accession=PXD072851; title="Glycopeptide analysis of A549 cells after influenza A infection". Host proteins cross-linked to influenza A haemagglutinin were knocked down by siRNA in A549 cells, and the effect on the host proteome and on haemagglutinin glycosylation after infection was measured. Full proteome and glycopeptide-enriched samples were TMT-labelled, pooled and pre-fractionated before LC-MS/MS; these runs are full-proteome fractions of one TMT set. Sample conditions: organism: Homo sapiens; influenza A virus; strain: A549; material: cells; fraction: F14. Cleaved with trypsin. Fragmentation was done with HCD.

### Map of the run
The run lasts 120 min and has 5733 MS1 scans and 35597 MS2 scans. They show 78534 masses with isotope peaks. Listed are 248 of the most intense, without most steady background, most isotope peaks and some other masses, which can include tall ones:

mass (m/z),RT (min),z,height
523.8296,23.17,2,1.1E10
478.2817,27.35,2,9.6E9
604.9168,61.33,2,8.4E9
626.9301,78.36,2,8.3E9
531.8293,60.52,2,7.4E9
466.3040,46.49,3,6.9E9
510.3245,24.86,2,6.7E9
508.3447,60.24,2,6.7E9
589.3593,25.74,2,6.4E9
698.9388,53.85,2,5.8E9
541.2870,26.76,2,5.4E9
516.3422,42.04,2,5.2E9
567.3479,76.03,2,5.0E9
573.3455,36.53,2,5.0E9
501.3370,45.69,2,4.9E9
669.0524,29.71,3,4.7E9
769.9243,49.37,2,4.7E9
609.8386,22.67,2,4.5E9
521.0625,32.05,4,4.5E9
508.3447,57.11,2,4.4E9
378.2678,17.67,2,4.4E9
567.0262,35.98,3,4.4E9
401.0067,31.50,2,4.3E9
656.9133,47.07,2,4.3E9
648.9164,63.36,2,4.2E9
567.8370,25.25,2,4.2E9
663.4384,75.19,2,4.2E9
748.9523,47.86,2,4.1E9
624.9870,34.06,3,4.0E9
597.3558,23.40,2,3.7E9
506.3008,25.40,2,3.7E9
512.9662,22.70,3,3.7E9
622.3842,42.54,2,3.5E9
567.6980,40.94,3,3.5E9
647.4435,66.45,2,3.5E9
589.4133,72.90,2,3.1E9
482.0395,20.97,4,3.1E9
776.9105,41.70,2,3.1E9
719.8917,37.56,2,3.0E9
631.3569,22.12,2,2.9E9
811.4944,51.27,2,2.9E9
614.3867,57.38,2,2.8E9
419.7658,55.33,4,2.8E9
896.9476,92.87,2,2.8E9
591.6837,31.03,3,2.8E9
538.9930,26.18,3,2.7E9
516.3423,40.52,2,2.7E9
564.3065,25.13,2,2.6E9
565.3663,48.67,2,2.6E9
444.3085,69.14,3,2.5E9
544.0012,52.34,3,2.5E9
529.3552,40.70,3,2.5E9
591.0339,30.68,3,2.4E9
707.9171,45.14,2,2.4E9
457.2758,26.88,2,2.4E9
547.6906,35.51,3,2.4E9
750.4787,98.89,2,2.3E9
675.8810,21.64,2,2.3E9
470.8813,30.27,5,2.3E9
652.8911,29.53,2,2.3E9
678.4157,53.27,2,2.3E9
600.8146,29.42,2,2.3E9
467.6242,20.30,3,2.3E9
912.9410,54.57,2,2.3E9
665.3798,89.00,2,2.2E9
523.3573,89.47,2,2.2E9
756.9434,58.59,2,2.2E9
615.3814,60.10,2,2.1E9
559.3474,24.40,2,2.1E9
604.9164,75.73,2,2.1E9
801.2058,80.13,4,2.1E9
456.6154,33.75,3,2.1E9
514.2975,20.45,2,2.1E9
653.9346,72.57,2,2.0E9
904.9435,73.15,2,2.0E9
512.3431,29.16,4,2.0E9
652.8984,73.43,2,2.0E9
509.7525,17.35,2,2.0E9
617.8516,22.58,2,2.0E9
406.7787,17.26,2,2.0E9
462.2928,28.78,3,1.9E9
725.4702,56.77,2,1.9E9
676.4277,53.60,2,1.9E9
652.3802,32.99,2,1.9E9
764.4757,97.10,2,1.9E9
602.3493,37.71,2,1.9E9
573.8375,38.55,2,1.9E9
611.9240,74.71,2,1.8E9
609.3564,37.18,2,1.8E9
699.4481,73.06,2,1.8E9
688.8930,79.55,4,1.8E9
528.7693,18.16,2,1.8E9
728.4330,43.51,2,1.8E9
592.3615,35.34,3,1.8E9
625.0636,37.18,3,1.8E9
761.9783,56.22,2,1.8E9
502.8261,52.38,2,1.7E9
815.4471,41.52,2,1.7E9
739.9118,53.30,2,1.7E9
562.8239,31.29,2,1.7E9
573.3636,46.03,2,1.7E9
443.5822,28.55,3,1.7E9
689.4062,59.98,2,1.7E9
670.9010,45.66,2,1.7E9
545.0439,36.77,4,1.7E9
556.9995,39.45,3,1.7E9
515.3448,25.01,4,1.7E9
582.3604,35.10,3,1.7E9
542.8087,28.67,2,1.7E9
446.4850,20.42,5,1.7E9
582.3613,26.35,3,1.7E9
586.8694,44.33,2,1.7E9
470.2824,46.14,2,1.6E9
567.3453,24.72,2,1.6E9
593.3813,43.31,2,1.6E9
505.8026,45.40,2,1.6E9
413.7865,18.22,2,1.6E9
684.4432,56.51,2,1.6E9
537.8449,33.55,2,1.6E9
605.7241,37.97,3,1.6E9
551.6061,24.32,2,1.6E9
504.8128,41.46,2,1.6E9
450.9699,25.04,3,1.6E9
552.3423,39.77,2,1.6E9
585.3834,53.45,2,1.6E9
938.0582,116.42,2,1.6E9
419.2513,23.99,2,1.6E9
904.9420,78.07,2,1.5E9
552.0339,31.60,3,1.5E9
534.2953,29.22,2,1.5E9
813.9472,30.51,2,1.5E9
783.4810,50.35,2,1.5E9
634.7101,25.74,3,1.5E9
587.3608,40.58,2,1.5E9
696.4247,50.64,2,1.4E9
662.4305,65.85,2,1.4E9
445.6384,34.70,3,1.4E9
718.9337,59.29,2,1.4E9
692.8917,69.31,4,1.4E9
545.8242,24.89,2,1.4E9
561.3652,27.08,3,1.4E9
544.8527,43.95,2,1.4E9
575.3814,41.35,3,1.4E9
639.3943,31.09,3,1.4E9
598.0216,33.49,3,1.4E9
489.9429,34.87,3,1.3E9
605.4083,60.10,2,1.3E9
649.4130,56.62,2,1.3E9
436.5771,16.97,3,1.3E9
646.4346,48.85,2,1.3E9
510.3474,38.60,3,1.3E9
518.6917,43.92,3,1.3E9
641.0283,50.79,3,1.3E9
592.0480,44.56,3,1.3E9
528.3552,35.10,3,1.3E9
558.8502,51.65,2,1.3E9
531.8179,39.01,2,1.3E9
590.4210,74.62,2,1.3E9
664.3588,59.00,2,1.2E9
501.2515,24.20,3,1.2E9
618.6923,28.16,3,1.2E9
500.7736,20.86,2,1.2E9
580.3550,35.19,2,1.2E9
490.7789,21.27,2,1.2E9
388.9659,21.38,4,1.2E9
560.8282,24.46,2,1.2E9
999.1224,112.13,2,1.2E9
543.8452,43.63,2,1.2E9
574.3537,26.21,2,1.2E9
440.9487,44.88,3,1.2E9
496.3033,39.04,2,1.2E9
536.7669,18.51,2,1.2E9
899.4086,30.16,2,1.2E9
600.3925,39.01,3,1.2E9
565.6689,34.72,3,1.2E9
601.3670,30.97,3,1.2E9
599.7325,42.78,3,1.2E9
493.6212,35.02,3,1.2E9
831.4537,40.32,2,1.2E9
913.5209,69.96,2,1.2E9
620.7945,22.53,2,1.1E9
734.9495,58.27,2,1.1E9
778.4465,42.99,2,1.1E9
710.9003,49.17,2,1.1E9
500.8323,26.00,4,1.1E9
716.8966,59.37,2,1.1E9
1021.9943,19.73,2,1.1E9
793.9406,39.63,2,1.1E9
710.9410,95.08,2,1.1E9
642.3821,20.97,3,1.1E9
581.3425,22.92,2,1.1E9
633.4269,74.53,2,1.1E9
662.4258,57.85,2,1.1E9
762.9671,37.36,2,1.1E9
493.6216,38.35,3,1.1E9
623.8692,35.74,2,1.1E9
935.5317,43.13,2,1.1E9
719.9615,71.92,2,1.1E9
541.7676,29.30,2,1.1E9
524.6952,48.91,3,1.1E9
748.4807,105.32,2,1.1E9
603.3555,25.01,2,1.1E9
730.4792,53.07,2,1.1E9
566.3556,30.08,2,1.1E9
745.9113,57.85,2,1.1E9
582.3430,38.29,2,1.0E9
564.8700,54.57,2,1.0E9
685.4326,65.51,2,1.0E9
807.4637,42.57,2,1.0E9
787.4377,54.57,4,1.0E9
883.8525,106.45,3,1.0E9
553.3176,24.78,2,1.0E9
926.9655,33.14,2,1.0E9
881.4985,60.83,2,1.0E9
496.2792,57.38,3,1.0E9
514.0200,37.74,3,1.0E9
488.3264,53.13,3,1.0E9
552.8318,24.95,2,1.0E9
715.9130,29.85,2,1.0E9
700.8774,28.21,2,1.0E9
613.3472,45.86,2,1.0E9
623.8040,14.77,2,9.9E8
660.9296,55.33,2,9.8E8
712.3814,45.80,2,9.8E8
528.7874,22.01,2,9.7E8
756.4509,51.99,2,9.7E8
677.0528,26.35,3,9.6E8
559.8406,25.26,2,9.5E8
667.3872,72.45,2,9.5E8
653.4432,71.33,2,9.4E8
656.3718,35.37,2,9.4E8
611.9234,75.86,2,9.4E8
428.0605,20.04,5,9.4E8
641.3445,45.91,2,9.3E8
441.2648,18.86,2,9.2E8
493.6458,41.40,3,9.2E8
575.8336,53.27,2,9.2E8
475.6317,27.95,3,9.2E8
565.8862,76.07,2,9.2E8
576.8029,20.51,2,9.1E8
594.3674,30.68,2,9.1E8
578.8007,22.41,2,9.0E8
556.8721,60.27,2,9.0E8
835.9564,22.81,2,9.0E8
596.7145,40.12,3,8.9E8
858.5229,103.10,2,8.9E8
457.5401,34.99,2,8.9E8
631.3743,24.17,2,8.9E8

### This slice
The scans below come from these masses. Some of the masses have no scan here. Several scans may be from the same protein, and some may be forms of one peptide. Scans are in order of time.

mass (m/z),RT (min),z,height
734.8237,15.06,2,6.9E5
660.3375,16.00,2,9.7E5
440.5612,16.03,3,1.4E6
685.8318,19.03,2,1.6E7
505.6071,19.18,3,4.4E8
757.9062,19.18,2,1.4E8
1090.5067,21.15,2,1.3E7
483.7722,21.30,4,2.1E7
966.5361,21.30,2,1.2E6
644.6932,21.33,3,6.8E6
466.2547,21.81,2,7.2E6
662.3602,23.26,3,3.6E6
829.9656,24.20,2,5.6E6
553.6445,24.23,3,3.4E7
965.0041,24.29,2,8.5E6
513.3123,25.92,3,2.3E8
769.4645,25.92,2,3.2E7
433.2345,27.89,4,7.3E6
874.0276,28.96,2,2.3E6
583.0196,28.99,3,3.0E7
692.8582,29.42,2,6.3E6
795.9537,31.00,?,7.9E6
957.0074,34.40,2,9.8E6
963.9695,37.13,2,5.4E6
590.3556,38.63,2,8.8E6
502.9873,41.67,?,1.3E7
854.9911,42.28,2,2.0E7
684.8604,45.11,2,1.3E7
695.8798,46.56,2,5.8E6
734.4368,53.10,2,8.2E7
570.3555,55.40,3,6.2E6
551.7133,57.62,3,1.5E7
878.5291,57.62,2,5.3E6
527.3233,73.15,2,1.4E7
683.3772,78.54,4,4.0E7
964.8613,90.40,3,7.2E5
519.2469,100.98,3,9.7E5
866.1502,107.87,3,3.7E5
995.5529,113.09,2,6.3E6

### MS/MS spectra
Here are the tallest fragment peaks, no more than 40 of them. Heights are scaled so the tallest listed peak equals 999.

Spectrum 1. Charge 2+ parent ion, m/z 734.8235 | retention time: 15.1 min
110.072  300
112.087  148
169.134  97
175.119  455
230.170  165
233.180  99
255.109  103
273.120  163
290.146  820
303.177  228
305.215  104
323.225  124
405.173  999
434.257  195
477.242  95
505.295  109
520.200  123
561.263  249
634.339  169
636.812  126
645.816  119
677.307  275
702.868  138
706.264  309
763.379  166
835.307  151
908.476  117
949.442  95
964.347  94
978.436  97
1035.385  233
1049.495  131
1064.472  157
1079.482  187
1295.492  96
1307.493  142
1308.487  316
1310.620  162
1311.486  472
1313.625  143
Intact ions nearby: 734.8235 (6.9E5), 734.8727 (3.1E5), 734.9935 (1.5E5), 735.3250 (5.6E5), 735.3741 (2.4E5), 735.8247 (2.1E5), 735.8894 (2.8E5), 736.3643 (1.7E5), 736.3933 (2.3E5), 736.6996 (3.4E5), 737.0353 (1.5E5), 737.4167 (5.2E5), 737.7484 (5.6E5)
Best match: (+304.21)-EAEEGEDDRD
Confidence: confident
From: Heterogeneous nuclear ribonucleoproteins C1/C2 (HNRNPC, P07910) (or a close relative)
Peak annotations: 112.087: Imm-R-17, 273.120: y2-17, 290.146: y2, 305.215: cleaved tag, 405.173: y3, 434.257: b1, 505.295: b2, 520.200: y4, 634.339: b3, 706.264: y6, 763.379: b4, 835.307: y7, 949.442: b6, 964.347: y8, 1035.385: y9, 1064.472: b7

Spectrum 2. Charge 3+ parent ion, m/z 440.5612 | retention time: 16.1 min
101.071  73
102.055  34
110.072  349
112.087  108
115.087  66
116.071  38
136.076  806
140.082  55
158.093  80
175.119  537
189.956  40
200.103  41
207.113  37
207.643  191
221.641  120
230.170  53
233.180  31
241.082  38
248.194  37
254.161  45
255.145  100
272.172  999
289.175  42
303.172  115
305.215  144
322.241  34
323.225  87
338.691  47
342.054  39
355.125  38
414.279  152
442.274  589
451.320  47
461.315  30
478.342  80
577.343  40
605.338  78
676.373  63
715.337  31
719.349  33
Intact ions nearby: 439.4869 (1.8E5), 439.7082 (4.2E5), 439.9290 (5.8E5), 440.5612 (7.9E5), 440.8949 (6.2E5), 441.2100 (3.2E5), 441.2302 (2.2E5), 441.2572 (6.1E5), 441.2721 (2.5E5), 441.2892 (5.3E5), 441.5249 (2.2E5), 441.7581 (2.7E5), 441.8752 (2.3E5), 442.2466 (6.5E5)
Best match: (+304.21)-HYAQEDPR
Confidence: probable
From: Ribosomal protein S6 kinase delta-1 (RPS6KC1, Q96S38)
Peak annotations: 101.071: Imm-Q, 102.055: Imm-E, 110.072: Imm-H, 112.087: Imm-R-17, 136.076: Imm-Y, 158.093: y1-17, 175.119: y1, 200.103: internal AQ, 221.641: b1^2+, 254.161: y2-18, 255.145: y2-17, 272.172: y2, 303.172: b2^2+, 305.215: cleaved tag, 338.691: b3^2+, 414.279: a1, 442.274: b1, 577.343: a2, 605.338: b2, 676.373: b3, 715.337: y6

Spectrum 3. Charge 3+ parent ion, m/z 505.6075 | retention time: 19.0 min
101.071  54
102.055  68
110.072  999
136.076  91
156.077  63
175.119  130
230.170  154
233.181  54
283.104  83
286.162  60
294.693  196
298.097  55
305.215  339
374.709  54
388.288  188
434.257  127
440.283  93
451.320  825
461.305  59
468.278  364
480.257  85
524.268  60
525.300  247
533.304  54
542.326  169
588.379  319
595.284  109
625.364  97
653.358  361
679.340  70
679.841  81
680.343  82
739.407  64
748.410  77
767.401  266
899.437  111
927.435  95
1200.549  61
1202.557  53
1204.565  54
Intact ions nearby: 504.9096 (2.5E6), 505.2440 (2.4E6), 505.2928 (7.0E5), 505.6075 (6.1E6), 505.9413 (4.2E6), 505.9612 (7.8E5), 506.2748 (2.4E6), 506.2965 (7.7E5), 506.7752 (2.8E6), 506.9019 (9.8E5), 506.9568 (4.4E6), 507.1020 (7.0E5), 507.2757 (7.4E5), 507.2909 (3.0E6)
Best match: (+304.21)-YGQNC(+57.02)HK(+304.21)
Confidence: confident
From: Protein phosphatase 1G (PPM1G, O15355)
Peak annotations: 101.071: Imm-Q, 110.072: Imm-H, 136.076: Imm-Y, 294.693: y2^2+, 298.097: internal C(+57.02)H, 305.215: cleaved tag, 374.709: y3^2+, 440.283: a1, 451.320: y1, 468.278: b1, 524.268: y6^2+, 525.300: b2, 588.379: y2, 625.364: a3, 653.358: b3, 739.407: a4, 748.410: y3, 767.401: b4, 899.437: a5, 927.435: b5

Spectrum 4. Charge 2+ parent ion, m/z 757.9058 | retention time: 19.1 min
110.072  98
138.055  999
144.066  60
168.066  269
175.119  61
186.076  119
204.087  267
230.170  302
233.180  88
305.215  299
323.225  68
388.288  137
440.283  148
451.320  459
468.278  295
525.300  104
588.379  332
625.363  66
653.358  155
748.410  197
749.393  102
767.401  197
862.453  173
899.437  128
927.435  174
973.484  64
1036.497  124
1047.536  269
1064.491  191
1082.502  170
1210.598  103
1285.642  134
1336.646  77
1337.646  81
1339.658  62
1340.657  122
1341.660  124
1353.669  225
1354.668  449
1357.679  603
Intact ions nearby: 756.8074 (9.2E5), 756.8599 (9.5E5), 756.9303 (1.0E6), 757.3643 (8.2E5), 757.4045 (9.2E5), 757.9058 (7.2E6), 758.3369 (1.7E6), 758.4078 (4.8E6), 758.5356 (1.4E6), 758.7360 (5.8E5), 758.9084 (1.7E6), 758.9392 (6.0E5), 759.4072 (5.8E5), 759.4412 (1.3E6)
The same neutral mass as scan 3, in a different charge state and at about the same time. The peaks in common include that scan's b1, b2, b3, b4, b5, y1, y2 and y3.
Best match: (+304.21)-YGQNC(+57.02)HK(+304.21)
Confidence: confident
From: Protein phosphatase 1G (PPM1G, O15355)
Peak annotations: 110.072: Imm-H, 305.215: cleaved tag, 440.283: a1, 451.320: y1, 468.278: b1, 525.300: b2, 588.379: y2, 625.363: a3, 653.358: b3, 748.410: y3, 749.393: precursor-17^2+, 767.401: b4, 862.453: y4, 899.437: a5, 927.435: b5, 973.484: y5-17, 1036.497: a6, 1047.536: y6, 1064.491: b6

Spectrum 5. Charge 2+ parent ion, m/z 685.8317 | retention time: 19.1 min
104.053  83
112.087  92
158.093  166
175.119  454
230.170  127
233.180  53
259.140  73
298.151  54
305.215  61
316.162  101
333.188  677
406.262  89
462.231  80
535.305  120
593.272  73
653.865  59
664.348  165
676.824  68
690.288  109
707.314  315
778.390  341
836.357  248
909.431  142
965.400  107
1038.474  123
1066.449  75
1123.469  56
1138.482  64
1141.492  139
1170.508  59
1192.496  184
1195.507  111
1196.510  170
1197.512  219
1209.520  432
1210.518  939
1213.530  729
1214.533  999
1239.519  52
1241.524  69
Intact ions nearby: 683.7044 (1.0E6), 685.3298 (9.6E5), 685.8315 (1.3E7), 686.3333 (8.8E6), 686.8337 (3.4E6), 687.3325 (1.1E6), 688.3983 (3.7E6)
Best match: (+304.21)-TEENMEGTR
Confidence: confident
From: Biorientation of chromosomes in cell division protein 1-like 1 (BOD1L1, Q8NFC6)
Peak annotations: 104.053: Imm-M, 112.087: Imm-R-17, 158.093: y1-17, 175.119: y1, 259.140: y2-17, 305.215: cleaved tag, 316.162: y3-17, 333.188: y3, 406.262: b1, 462.231: y4, 535.305: b2, 593.272: y5, 664.348: b3, 676.824: precursor-18^2+, 690.288: y6-17, 707.314: y6, 778.390: b4, 836.357: y7, 909.431: b5, 965.400: y8, 1038.474: b6

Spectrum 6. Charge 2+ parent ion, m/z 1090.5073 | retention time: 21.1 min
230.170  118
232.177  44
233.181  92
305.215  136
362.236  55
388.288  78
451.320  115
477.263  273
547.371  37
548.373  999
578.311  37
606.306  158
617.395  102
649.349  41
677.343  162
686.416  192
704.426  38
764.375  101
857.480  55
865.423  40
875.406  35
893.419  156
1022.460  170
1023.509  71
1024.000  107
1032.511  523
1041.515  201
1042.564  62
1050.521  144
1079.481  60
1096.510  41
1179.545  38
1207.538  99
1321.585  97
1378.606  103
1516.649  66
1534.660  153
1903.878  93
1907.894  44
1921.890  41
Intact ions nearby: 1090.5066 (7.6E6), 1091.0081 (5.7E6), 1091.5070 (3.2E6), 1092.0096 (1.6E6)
Best match: (+304.21)-GDEASEEGQNGSS(+79.97)PK(+304.21)
Confidence: confident
From: Alpha-adducin (ADD1, P35611)
Peak annotations: 305.215: cleaved tag, 362.236: b1, 451.320: y1, 477.263: b2, 548.373: y2, 578.311: a3, 606.306: b3, 617.395: y3-98, 649.349: a4, 677.343: b4, 704.426: y4-98, 764.375: b5, 865.423: a6, 875.406: b6-18, 893.419: b6, 1022.460: b7, 1041.515: precursor-98^2+, 1079.481: b8, 1179.545: a9, 1207.538: b9, 1321.585: b10, 1378.606: b11, 1534.660: b13-98

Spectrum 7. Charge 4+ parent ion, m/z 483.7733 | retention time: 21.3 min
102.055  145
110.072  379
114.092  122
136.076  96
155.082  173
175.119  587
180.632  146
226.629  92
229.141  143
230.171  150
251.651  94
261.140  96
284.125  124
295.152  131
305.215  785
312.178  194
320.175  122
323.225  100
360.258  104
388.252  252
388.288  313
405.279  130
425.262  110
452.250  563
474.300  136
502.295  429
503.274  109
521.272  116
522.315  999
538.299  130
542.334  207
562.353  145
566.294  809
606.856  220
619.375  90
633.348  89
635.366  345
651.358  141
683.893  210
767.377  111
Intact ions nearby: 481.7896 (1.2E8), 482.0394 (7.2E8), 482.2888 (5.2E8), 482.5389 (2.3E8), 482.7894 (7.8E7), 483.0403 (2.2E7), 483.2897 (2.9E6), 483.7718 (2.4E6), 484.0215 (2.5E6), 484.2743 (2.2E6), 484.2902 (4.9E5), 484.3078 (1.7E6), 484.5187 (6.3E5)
Best match: (+304.21)-M(+15.99)NPGEK(+304.21)EPIHR
Confidence: confident
From: Biorientation of chromosomes in cell division protein 1-like 1 (BOD1L1, Q8NFC6)
Peak annotations: 102.055: Imm-E, 110.072: Imm-H, 155.082: internal PG, 175.119: y1, 284.125: internal PGE, 295.152: y2-17, 305.215: cleaved tag, 312.178: y2, 425.262: y3, 452.250: b1, 502.295: b2-64, 522.315: y4, 538.299: a2, 542.334: y6^2+, 562.353: internal EK(+304.21), 566.294: b2, 606.856: y7^2+, 619.375: internal GEK(+304.21), 633.348: y5-18, 635.366: y8^2+, 651.358: y5, 683.893: y9^2+

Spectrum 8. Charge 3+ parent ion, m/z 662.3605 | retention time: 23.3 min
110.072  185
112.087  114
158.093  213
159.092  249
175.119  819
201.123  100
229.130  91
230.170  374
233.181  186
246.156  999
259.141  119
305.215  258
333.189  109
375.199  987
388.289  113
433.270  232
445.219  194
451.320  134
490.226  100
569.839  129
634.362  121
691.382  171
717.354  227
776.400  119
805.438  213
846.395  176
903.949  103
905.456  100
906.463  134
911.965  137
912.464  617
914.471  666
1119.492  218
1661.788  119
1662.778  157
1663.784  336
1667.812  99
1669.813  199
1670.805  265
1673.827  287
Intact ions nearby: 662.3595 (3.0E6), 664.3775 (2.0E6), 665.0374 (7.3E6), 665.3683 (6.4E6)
Best match: (+304.21)-QK(+304.21)GSEENLDEAR as its M+1 isotope
Confidence: confident
From: Alpha-adducin (ADD1, P35611)
Peak annotations: 112.087: Imm-R-17, 158.093: y1-17, 175.119: y1, 229.130: y2-17, 246.156: y2, 305.215: cleaved tag, 375.199: y3, 433.270: b1, 490.226: y4, 569.839: b5^2+, 634.362: b6^2+, 691.382: b7^2+, 717.354: y6, 776.400: y11^2+, 805.438: b9^2+, 846.395: y7, 1119.492: y10

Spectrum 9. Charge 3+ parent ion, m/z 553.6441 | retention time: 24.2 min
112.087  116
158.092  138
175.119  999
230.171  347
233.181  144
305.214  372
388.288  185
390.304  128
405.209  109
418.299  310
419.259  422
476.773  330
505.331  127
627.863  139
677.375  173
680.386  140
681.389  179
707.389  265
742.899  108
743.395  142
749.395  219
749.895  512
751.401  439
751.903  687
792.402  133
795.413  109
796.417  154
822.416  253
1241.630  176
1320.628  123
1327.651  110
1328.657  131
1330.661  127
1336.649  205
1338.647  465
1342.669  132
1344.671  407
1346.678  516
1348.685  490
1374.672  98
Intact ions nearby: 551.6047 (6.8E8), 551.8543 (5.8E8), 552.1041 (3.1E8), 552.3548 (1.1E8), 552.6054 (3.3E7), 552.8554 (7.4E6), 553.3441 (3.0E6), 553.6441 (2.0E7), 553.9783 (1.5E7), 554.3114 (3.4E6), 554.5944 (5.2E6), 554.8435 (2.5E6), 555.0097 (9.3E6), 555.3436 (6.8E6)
Best match: (+304.21)-LSSDDK(+304.21)TER
Confidence: confident
From: Biorientation of chromosomes in cell division protein 1-like 1 (BOD1L1, Q8NFC6)
Peak annotations: 112.087: Imm-R-17, 158.092: y1-17, 175.119: y1, 305.214: cleaved tag, 390.304: a1, 405.209: y3, 418.299: b1, 419.259: y4^2+, 476.773: y5^2+, 505.331: b2, 627.863: b6^2+, 707.389: b4, 822.416: b5, 1241.630: y8

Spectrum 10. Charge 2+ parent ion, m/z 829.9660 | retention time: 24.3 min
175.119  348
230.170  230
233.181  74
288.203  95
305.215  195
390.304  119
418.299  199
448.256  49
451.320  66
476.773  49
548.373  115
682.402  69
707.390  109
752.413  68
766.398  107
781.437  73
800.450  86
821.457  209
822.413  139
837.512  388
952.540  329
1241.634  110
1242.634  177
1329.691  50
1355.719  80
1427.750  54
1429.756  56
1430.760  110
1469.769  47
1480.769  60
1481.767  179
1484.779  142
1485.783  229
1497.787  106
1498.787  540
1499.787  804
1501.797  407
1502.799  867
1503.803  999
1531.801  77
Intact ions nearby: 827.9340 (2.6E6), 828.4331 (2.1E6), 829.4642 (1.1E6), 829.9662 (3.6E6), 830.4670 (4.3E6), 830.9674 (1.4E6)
The same neutral mass as scan 9, in a different charge state and at about the same time. Recurring here: that scan's b1, b4, b5, y1, y5^2+ and y8.
Best match: (+304.21)-LSSDDK(+304.21)TER
Confidence: probable
From: Biorientation of chromosomes in cell division protein 1-like 1 (BOD1L1, Q8NFC6)
Peak annotations: 175.119: y1, 305.215: cleaved tag, 390.304: a1, 418.299: b1, 476.773: y5^2+, 707.390: b4, 821.457: precursor-17^2+, 822.413: b5, 837.512: y4, 952.540: y5, 1241.634: y8

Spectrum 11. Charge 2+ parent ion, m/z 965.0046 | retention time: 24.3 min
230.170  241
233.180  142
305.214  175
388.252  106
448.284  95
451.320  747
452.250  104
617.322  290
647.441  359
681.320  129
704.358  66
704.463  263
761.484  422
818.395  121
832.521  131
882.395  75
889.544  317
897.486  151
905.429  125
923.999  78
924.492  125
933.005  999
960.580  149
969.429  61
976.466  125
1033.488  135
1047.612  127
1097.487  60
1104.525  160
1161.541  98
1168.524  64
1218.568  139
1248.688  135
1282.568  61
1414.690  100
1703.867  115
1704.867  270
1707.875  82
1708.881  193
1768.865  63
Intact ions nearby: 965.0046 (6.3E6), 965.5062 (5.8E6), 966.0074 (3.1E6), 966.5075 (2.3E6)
Best match: (+304.21)-M(+15.99)NDSNSAGAGGPVK(+304.21)
Confidence: confident
From: Ras-related protein Rab-8B (RAB8B, Q92930)
Peak annotations: 305.214: cleaved tag, 451.320: y1, 452.250: b1, 617.322: b3-64, 647.441: y3, 681.320: b3, 704.358: b4-64, 704.463: y4, 761.484: y5, 818.395: b5-64, 832.521: y6, 882.395: b5, 889.544: y7, 905.429: b6-64, 933.005: precursor-64^2+, 960.580: y8, 969.429: b6, 976.466: b7-64, 1033.488: b8-64, 1047.612: y9, 1097.487: b8, 1104.525: b9-64, 1161.541: b10-64, 1168.524: b9, 1218.568: b11-64, 1248.688: y11, 1282.568: b11, 1414.690: b13-64

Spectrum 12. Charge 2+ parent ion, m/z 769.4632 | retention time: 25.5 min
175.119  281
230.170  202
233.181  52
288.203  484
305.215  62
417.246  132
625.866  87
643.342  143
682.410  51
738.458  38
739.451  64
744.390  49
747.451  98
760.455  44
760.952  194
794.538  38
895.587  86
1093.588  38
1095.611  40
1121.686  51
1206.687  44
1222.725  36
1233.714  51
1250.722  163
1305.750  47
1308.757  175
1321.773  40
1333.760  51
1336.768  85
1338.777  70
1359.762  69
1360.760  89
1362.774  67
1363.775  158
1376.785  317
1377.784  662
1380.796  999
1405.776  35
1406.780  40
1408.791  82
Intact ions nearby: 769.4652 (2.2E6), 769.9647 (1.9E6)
Best match: (+304.21)-GK(+304.21)TPEEIR
Confidence: confident
From: S-phase kinase-associated protein 1 (SKP1, P63208)
Peak annotations: 175.119: y1, 288.203: y2, 305.215: cleaved tag, 417.246: y3, 625.866: b6^2+, 643.342: y5, 682.410: b7^2+, 744.390: y6, 760.455: precursor-18^2+, 760.952: precursor-17^2+, 794.538: b2, 895.587: b3, 1121.686: b5, 1222.725: a6, 1250.722: b6

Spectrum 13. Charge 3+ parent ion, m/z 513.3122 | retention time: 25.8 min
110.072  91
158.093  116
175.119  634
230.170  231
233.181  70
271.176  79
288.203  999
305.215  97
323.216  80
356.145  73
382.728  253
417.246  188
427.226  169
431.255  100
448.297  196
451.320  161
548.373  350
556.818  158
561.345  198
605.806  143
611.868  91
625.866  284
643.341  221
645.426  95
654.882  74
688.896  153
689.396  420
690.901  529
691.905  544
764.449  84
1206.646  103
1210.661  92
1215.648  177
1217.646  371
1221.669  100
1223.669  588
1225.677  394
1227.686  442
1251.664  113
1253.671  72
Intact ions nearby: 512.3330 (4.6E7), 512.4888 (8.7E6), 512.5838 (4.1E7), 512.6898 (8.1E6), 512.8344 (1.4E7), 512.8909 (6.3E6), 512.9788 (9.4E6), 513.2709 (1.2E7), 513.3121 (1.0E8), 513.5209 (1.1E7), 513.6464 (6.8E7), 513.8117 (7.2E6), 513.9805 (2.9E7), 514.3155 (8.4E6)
Same neutral mass as scan 12, in a different charge state and at about the same time. Shared peaks include scan 12's b6^2+, y1, y2, y3 and y5.
Best match: (+304.21)-GK(+304.21)TPEEIR
Confidence: probable
From: S-phase kinase-associated protein 1 (SKP1, P63208)
Peak annotations: 158.093: y1-17, 175.119: y1, 271.176: y2-17, 288.203: y2, 305.215: cleaved tag, 356.145: internal PEE, 417.246: y3, 448.297: b3^2+, 561.345: b5^2+, 625.866: b6^2+, 643.341: y5

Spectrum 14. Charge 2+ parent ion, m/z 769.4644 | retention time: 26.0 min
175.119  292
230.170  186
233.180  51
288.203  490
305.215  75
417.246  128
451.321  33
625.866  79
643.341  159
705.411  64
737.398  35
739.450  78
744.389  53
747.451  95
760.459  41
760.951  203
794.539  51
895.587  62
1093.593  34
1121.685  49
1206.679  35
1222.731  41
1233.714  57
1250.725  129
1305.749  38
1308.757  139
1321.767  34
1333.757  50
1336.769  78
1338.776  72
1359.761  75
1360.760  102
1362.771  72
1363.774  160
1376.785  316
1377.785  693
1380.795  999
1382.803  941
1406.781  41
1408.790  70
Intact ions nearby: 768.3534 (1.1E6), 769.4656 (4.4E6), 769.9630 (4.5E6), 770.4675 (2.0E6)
Same neutral mass as scan 13, at another charge and at about the same time. Recurring here: scan 13's b6^2+, y1, y2, y3 and y5.
Best match: (+304.21)-GK(+304.21)TPEEIR
Confidence: confident
From: S-phase kinase-associated protein 1 (SKP1, P63208)
Peak annotations: 175.119: y1, 288.203: y2, 305.215: cleaved tag, 417.246: y3, 625.866: b6^2+, 643.341: y5, 744.389: y6, 760.459: precursor-18^2+, 760.951: precursor-17^2+, 794.539: b2, 895.587: b3, 1121.685: b5, 1222.731: a6, 1250.725: b6

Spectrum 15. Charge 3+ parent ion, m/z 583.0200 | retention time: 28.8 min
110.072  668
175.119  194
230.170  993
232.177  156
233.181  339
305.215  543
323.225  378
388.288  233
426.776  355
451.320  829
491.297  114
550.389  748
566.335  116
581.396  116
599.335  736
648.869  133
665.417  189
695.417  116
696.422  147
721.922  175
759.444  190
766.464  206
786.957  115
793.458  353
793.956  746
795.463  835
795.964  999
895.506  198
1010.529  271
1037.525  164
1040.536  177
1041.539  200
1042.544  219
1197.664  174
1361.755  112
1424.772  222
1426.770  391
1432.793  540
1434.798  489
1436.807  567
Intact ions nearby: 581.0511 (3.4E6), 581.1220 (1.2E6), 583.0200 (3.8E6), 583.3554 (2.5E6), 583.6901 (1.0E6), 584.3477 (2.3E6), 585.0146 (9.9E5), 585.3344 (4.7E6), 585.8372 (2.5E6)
Best match: (+304.21)-K(+304.21)DETN(+0.98)VK(+304.21)
Confidence: confident
From: Heterogeneous nuclear ribonucleoproteins C1/C2 (HNRNPC, P07910)
Peak annotations: 305.215: cleaved tag, 426.776: b2^2+, 451.320: y1, 491.297: b3^2+, 550.389: y2, 599.335: b5^2+, 648.869: b6^2+, 665.417: y3, 766.464: y4, 895.506: y5, 1010.529: y6, 1197.664: b5

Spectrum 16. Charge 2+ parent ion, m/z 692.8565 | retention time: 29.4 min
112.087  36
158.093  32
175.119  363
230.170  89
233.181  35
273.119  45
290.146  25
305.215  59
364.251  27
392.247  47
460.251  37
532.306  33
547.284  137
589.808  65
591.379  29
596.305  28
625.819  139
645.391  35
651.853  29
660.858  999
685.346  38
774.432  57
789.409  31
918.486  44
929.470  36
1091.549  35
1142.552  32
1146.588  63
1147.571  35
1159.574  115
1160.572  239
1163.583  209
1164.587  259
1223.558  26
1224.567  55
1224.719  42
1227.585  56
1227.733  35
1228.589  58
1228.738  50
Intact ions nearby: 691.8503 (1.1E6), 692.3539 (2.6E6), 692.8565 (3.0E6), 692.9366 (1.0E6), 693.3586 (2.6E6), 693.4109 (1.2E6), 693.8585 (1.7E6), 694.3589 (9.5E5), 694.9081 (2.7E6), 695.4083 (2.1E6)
Best match: (+304.21)-SGM(+15.99)LESGIDR
Confidence: confident
From: Biorientation of chromosomes in cell division protein 1-like 1 (BOD1L1, Q8NFC6)
Peak annotations: 112.087: Imm-R-17, 158.093: y1-17, 175.119: y1, 273.119: y2-17, 290.146: y2, 305.215: cleaved tag, 364.251: a1, 392.247: b1, 460.251: y4, 532.306: b3-64, 547.284: y5, 596.305: b3, 645.391: b4-64, 660.858: precursor-64^2+, 774.432: b5-64, 789.409: y7, 918.486: b7-64, 929.470: y9-64

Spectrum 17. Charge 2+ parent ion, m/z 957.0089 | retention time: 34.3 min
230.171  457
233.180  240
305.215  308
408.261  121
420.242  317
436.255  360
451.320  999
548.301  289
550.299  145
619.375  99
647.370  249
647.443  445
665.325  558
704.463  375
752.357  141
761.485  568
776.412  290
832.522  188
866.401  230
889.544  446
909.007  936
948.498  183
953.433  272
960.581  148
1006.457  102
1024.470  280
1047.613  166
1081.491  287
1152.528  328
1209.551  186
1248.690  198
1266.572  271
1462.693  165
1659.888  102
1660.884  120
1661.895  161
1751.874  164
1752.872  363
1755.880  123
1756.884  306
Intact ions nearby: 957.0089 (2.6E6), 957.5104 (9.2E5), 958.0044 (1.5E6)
Relative to scan 11, this peptide measures about 15.99 Da lighter. Recurring here: scan 11's y3, y4, y5, y6, y7, y8, y9 and y11. Moved by the same mass: scan 11's b1 to 436.255, b3 to 665.325, b5 to 866.401, b6 to 953.433, b8 to 1081.491.
Best match: (+304.21)-MNDSNSAGAGGPVK(+304.21)
Confidence: confident
From: Ras-related protein Rab-8B (RAB8B, Q92930)
Peak annotations: 305.215: cleaved tag, 408.261: a1, 436.255: b1, 451.320: y1, 550.299: b2, 647.443: y3, 665.325: b3, 704.463: y4, 752.357: b4, 761.485: y5, 832.522: y6, 866.401: b5, 889.544: y7, 948.498: precursor-17^2+, 953.433: b6, 960.581: y8, 1006.457: b7-18, 1024.470: b7, 1047.613: y9, 1081.491: b8, 1152.528: b9, 1209.551: b10, 1248.690: y11, 1266.572: b11, 1462.693: b13

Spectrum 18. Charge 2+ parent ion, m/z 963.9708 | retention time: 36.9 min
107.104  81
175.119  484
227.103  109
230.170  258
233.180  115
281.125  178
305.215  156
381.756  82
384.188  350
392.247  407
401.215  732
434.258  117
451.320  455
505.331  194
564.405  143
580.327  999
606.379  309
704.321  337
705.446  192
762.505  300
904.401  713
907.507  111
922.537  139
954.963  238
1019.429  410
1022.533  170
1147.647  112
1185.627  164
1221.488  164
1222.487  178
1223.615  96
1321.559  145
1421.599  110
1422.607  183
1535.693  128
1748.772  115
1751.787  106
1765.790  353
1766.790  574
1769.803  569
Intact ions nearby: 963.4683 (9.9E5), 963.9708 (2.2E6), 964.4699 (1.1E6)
Best match: (+304.21)-SLTVSDDAESSEPER as its M+1 isotope
Confidence: confident
From: Biorientation of chromosomes in cell division protein 1-like 1 (BOD1L1, Q8NFC6)
Peak annotations: 175.119: y1, 227.103: internal EP, 305.215: cleaved tag, 384.188: y3-17, 392.247: b1, 401.215: y3, 505.331: b2, 606.379: b3, 704.321: y6, 705.446: b4, 904.401: y8, 907.507: b6, 954.963: precursor-17^2+, 1019.429: y9, 1022.533: b7, 1221.488: y11, 1222.487: y11 M+1, 1421.599: y13, 1422.607: y13 M+1

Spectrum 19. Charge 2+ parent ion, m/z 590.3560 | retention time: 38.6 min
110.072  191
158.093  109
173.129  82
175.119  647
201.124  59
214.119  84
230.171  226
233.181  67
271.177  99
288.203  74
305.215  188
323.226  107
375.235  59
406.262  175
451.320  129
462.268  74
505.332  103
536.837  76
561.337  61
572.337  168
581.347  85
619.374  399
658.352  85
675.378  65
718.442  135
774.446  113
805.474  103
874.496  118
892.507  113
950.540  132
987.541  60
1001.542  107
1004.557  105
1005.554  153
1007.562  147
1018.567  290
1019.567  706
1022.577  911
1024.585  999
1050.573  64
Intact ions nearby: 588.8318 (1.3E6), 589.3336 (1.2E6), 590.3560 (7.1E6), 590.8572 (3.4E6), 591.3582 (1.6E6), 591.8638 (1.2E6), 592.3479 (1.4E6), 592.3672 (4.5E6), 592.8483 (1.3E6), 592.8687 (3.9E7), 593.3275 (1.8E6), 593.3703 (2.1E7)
Best match: (+304.21)-TVNVSSIR
Confidence: confident
From: Centromere protein I (CENPI, Q92674)
Peak annotations: 158.093: y1-17, 175.119: y1, 271.177: y2-17, 288.203: y2, 305.215: cleaved tag, 375.235: y3, 406.262: b1, 462.268: y4, 505.332: b2, 561.337: y5, 581.347: precursor-18^2+, 619.374: b3, 658.352: y6-17, 675.378: y6, 718.442: b4, 774.446: y7, 805.474: b5, 874.496: b6-18, 892.507: b6

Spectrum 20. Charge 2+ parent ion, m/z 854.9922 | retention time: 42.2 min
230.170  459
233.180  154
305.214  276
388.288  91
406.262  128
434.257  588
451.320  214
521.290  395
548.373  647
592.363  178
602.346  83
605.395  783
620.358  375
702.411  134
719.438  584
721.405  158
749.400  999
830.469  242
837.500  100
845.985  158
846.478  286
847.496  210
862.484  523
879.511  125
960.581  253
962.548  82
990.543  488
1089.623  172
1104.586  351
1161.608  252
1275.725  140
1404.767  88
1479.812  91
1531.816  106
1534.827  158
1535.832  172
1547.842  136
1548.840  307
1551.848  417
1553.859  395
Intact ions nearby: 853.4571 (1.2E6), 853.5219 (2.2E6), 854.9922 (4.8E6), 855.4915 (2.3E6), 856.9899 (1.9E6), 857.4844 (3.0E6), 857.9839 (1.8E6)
Best match: (+304.21)-ESVELQNGPK(+304.21)
Confidence: confident
From: Choline/ethanolamine transporter FLVCR1 (FLVCR1, Q9Y5Y0)
Peak annotations: 305.214: cleaved tag, 406.262: a1, 434.257: b1, 451.320: y1, 521.290: b2, 548.373: y2, 592.363: a3, 602.346: b3-18, 605.395: y3, 620.358: b3, 702.411: y4-17, 719.438: y4, 721.405: a4, 749.400: b4, 830.469: y5-17, 845.985: precursor-18^2+, 846.478: precursor-17^2+, 847.496: y5, 862.484: b5, 960.581: y6, 962.548: a6, 990.543: b6, 1089.623: y7, 1104.586: b7, 1161.608: b8, 1275.725: y9

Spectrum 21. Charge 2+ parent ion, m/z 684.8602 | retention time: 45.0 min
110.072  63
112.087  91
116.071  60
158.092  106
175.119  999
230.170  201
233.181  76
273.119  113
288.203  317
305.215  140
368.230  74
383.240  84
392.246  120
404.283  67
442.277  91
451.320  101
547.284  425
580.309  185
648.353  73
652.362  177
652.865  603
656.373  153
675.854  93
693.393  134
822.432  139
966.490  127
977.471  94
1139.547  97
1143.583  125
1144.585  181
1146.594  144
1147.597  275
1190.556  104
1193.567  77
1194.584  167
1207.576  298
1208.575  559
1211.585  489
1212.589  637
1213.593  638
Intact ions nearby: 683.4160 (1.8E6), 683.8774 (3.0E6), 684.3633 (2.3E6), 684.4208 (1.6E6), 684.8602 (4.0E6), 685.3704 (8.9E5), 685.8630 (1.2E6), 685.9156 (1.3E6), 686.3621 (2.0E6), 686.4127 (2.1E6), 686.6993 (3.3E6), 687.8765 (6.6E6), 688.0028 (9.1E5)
Relative to scan 16, this peptide measures about 15.99 Da lighter. Recurring here: scan 16's b1, y1 and y5. Moved by the same mass: that scan's b3 to 580.309.
Best match: (+304.21)-SGMLESGIDR
Confidence: confident
From: Biorientation of chromosomes in cell division protein 1-like 1 (BOD1L1, Q8NFC6)
Peak annotations: 112.087: Imm-R-17, 158.092: y1-17, 175.119: y1, 273.119: y2-17, 305.215: cleaved tag, 392.246: b1, 547.284: y5, 580.309: b3, 675.854: precursor-18^2+, 693.393: b4, 822.432: b5, 966.490: b7, 977.471: y9

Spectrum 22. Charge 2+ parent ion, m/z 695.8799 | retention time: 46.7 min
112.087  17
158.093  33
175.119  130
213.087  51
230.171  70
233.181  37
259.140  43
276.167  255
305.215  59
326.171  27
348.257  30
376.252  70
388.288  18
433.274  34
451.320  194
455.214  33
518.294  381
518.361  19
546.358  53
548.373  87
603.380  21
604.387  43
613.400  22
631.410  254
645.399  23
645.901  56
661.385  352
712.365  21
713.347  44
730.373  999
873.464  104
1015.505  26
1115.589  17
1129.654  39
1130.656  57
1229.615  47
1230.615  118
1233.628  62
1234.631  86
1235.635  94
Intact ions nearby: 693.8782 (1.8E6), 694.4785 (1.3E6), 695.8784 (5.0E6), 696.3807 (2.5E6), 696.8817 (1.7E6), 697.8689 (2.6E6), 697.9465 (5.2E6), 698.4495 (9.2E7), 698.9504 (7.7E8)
Best match: (+304.21)-AGLDPDLETR
Confidence: confident
From: Alanine--tRNA ligase, mitochondrial (AARS2, Q5JTZ9)
Peak annotations: 112.087: Imm-R-17, 158.093: y1-17, 175.119: y1, 213.087: internal DP, 259.140: y2-17, 276.167: y2, 305.215: cleaved tag, 326.171: internal LDP, 348.257: a1, 376.252: b1, 433.274: b2, 455.214: internal PDLE, 518.294: y4, 518.361: a3, 546.358: b3, 661.385: b4, 712.365: y6-18, 713.347: y6-17, 730.373: y6, 873.464: b6, 1015.505: y9, 1115.589: b8

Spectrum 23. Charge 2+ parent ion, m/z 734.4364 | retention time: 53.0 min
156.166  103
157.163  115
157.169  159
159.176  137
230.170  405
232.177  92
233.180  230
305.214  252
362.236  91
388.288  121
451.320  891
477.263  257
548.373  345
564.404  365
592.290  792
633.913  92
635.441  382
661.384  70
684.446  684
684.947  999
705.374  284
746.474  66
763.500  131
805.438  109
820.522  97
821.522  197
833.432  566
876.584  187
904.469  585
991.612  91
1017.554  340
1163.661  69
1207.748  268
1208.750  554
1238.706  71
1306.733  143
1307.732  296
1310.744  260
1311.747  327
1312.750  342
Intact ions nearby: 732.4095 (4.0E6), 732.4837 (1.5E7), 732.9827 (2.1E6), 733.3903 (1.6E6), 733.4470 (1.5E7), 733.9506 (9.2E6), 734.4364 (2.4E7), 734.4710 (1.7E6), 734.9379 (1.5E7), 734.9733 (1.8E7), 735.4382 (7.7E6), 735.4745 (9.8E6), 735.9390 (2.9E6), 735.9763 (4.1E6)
Best match: (+304.21)-GDDLQAIK(+304.21)
Confidence: confident
From: Heterogeneous nuclear ribonucleoproteins C1/C2 (HNRNPC, P07910) (or a close relative)
Peak annotations: 305.214: cleaved tag, 362.236: b1, 451.320: y1, 477.263: b2, 564.404: y2, 592.290: b3, 635.441: y3, 705.374: b4, 746.474: y4-17, 763.500: y4, 805.438: a5, 833.432: b5, 876.584: y5, 904.469: b6, 991.612: y6, 1017.554: b7

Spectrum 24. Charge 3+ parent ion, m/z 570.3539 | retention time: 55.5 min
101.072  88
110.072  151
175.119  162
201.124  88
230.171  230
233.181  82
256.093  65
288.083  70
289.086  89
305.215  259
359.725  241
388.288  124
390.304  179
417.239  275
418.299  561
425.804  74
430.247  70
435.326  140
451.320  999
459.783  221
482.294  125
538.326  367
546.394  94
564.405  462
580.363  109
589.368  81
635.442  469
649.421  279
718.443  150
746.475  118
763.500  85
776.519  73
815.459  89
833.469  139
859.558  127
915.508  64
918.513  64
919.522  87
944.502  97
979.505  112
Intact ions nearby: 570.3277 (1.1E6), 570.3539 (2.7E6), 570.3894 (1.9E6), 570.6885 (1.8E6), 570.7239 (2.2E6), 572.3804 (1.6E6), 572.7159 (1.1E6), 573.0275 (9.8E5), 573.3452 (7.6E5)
Compared with scan 23, this peptide measures about 241.18 Da heavier. Recurring here: that scan's y1, y2, y3 and y4. Shifted by that mass: scan 23's b2 to 718.443 (b4 here), b3 to 833.469 (b5 here).
Best match: LK(+304.21)GDDLQAIK(+304.21)
Confidence: confident
From: Heterogeneous nuclear ribonucleoproteins C1/C2 (HNRNPC, P07910) (or a close relative)
Peak annotations: 101.072: Imm-Q, 288.083: internal GDD, 305.215: cleaved tag, 359.725: b4^2+, 417.239: b5^2+, 451.320: y1, 546.394: b2, 564.405: y2, 635.442: y3, 718.443: b4, 746.475: y4-17, 763.500: y4, 815.459: b5-18, 833.469: b5, 859.558: y5-17

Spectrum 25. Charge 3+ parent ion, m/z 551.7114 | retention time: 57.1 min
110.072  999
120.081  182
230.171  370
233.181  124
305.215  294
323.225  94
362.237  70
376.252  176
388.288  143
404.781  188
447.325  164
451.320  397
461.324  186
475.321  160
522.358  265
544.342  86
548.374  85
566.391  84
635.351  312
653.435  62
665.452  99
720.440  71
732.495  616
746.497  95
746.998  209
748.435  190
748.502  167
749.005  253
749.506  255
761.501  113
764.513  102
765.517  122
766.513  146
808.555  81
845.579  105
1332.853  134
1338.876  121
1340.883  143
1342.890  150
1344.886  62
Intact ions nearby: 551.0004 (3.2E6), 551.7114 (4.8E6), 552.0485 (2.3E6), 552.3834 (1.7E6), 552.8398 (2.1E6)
Best match: (+304.21)-AK(+304.21)LPLAK(+304.21)
Confidence: confident
From: Biorientation of chromosomes in cell division protein 1-like 1 (BOD1L1, Q8NFC6)
Peak annotations: 305.215: cleaved tag, 376.252: b1, 404.781: b2^2+, 451.320: y1, 461.324: b3^2+, 522.358: y2, 566.391: b5^2+, 732.495: y4, 808.555: b2, 845.579: y5

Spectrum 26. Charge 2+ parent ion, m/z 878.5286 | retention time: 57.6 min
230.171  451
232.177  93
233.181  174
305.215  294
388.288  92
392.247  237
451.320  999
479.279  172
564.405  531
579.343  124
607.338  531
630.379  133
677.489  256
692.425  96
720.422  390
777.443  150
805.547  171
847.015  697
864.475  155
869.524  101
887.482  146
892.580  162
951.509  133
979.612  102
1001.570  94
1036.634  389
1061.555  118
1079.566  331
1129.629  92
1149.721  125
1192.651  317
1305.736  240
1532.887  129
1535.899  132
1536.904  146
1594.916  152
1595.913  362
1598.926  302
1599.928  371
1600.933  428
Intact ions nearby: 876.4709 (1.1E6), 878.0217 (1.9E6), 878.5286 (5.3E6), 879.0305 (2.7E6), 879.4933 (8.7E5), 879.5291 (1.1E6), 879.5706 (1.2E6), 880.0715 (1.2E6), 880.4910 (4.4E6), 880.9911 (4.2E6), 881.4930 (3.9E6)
Best match: (+304.21)-SSQIGSSQLLK(+304.21)
Confidence: confident
From: KAT8 regulatory NSL complex subunit 3 (KANSL3, Q9P2N6)
Peak annotations: 305.215: cleaved tag, 392.247: b1, 451.320: y1, 479.279: b2, 564.405: y2, 579.343: a3, 607.338: b3, 677.489: y3, 692.425: a4, 720.422: b4, 777.443: b5, 805.547: y4, 864.475: b6, 869.524: precursor-18^2+, 892.580: y5, 951.509: b7, 979.612: y6, 1036.634: y7, 1061.555: b8-18, 1079.566: b8, 1149.721: y8, 1192.651: b9, 1305.736: b10

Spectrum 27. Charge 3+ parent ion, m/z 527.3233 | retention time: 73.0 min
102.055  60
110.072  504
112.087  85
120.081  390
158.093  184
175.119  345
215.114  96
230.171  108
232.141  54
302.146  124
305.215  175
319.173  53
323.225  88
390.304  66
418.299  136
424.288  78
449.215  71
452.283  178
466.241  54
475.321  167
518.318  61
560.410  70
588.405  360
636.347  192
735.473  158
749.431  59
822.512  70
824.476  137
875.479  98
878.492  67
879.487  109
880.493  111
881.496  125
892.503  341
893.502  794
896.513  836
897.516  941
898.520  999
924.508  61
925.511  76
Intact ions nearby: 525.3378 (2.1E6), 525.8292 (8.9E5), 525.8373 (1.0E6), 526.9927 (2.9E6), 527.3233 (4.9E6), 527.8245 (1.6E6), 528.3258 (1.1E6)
Best match: not identified

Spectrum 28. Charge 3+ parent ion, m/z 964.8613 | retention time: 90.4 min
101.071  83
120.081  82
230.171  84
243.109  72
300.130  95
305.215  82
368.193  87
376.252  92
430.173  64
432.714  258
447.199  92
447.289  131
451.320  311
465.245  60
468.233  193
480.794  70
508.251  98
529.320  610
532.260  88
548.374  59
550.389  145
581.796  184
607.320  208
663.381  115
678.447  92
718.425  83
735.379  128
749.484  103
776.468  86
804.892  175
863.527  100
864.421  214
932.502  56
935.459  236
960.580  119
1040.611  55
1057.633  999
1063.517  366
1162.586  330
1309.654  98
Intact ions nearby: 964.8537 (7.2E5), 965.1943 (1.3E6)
Best match: unassigned

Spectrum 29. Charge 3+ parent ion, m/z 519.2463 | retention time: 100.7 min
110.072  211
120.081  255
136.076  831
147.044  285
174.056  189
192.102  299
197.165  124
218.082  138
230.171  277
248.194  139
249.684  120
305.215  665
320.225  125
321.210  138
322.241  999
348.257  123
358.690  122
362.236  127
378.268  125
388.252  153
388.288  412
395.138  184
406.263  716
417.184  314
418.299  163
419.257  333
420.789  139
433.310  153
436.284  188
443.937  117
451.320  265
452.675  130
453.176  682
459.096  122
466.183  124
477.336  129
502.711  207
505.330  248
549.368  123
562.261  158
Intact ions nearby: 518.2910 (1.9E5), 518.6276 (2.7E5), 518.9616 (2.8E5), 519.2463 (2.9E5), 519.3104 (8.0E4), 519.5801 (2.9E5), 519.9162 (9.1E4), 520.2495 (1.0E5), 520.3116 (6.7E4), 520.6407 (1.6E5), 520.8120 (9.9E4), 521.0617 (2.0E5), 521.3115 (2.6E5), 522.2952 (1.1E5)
Best match: no reliable match

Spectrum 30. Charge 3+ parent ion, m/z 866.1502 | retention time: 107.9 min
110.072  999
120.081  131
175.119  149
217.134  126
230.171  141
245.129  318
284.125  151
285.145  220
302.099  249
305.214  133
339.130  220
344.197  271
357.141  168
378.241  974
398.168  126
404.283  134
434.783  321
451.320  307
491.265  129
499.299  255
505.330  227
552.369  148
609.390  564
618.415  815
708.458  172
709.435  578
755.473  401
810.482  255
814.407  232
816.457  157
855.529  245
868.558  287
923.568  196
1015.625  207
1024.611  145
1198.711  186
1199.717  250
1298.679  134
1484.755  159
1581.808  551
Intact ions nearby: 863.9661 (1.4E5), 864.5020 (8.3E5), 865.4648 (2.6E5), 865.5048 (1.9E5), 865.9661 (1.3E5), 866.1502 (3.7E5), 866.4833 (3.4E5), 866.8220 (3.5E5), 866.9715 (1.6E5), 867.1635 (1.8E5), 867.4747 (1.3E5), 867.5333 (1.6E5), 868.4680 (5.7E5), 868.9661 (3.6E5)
Best match: (+304.21)-VTLHLFPGENC(+57.02)TLTPLPGVAR
Confidence: confident
From: Protein cramped-like (CRAMP1, Q96RY5)
Peak annotations: 110.072: Imm-H, 120.081: Imm-F, 175.119: y1, 217.134: internal FP-28, 245.129: internal FP, 284.125: internal PGE, 305.214: cleaved tag, 378.241: b4^2+, 398.168: internal PGEN, 404.283: b1, 434.783: b5^2+, 499.299: y5, 505.330: b2, 618.415: b3, 709.435: y7, 755.473: b4, 810.482: y8, 868.558: b5, 923.568: y9, 1015.625: b6, 1024.611: y10, 1298.679: y12, 1484.755: y14, 1581.808: y15

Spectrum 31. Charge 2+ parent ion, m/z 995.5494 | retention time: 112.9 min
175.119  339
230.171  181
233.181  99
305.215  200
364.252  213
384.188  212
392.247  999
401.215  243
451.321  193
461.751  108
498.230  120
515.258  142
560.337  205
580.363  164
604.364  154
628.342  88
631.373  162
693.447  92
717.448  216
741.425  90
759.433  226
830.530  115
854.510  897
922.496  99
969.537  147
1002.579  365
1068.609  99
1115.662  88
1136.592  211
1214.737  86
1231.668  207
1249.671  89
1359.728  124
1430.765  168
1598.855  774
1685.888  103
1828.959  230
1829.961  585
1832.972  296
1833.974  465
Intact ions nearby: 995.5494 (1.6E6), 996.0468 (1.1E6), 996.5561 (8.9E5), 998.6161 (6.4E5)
Best match: (+304.21)-SPAAQYVDLLLNPER
Confidence: confident
From: ERO1-like protein beta (ERO1B, Q86YB8)
Peak annotations: 175.119: y1, 305.215: cleaved tag, 364.252: a1, 384.188: y3-17, 392.247: b1, 401.215: y3, 498.230: y4-17, 515.258: y4, 560.337: b3, 628.342: y5, 631.373: b4, 741.425: y6, 759.433: b5, 854.510: y7, 922.496: b6, 969.537: y8, 1068.609: y9, 1136.592: b8, 1231.668: y10, 1249.671: b9, 1359.728: y11, 1430.765: y12, 1598.855: y14

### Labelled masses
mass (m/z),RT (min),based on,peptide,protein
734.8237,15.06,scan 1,(+304.21)-EAEEGEDDRD,HNRNPC (or a close relative)
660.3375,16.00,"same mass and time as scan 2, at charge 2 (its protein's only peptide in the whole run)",(+304.21)-HYAQEDPR,RPS6KC1 (rests on one peptide)
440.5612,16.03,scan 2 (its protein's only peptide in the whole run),(+304.21)-HYAQEDPR,RPS6KC1 (rests on one peptide)
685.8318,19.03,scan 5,(+304.21)-TEENMEGTR,BOD1L1
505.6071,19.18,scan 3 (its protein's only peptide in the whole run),(+304.21)-YGQNC(+57.02)HK(+304.21),PPM1G (rests on one peptide)
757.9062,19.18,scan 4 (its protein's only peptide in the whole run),(+304.21)-YGQNC(+57.02)HK(+304.21),PPM1G (rests on one peptide)
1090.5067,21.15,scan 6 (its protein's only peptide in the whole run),(+304.21)-GDEASEEGQNGSS(+79.97)PK(+304.21),ADD1 (rests on one peptide)
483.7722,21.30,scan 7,(+304.21)-M(+15.99)NPGEK(+304.21)EPIHR,BOD1L1
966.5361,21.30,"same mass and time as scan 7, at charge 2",(+304.21)-M(+15.99)NPGEK(+304.21)EPIHR,BOD1L1
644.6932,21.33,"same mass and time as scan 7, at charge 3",(+304.21)-M(+15.99)NPGEK(+304.21)EPIHR,BOD1L1
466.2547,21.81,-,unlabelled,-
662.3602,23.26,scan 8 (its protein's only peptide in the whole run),(+304.21)-QK(+304.21)GSEENLDEAR as its M+1 isotope,ADD1 (rests on one peptide)
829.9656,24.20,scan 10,(+304.21)-LSSDDK(+304.21)TER,BOD1L1
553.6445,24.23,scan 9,(+304.21)-LSSDDK(+304.21)TER,BOD1L1
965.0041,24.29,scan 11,(+304.21)-M(+15.99)NDSNSAGAGGPVK(+304.21),RAB8B
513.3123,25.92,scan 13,(+304.21)-GK(+304.21)TPEEIR,SKP1
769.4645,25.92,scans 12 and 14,(+304.21)-GK(+304.21)TPEEIR,SKP1
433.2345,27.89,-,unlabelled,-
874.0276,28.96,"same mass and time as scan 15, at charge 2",(+304.21)-K(+304.21)DETN(+0.98)VK(+304.21),HNRNPC
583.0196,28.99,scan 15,(+304.21)-K(+304.21)DETN(+0.98)VK(+304.21),HNRNPC
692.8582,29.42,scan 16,(+304.21)-SGM(+15.99)LESGIDR,BOD1L1
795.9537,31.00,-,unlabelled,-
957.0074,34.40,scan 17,(+304.21)-MNDSNSAGAGGPVK(+304.21),RAB8B
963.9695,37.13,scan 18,(+304.21)-SLTVSDDAESSEPER as its M+1 isotope,BOD1L1
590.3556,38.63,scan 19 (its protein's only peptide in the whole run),(+304.21)-TVNVSSIR,CENPI (rests on one peptide)
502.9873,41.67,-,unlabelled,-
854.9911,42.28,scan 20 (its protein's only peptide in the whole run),(+304.21)-ESVELQNGPK(+304.21),FLVCR1 (rests on one peptide)
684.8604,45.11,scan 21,(+304.21)-SGMLESGIDR,BOD1L1
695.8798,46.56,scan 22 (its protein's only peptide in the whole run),(+304.21)-AGLDPDLETR,AARS2 (rests on one peptide)
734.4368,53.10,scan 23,(+304.21)-GDDLQAIK(+304.21),HNRNPC (or a close relative)
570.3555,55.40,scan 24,LK(+304.21)GDDLQAIK(+304.21),HNRNPC (or a close relative)
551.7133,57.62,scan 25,(+304.21)-AK(+304.21)LPLAK(+304.21),BOD1L1
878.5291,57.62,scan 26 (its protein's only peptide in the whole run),(+304.21)-SSQIGSSQLLK(+304.21),KANSL3 (rests on one peptide)
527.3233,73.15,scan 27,unlabelled,-
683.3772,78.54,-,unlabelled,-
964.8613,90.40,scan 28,unlabelled,-
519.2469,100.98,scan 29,unlabelled,-
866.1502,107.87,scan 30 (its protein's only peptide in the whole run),(+304.21)-VTLHLFPGENC(+57.02)TLTPLPGVAR,CRAMP1 (rests on one peptide)
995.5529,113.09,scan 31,(+304.21)-SPAAQYVDLLLNPER,ERO1B

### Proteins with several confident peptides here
- Scans 1, 15, 23 and 24: 4 peptides of Heterogeneous nuclear ribonucleoproteins C1/C2 (HNRNPC, P07910). These scans cover residues 188-197, 244-250 and 289-298 of its 306 residues. 3 of the peptides could also come from a close relative.
- Scans 5, 7, 9, 10, 16, 18, 21 and 25: 6 peptides of Biorientation of chromosomes in cell division protein 1-like 1 (BOD1L1, Q8NFC6). These scans cover residues 124-133, 781-789, 992-998, 1216-1226, 2101-2109 and 2954-2968 of its 3051 residues.
- Scans 6 and 8: 2 peptides of Alpha-adducin (ADD1, P35611). These scans cover residues 453-467 and 583-594 of its 737 residues.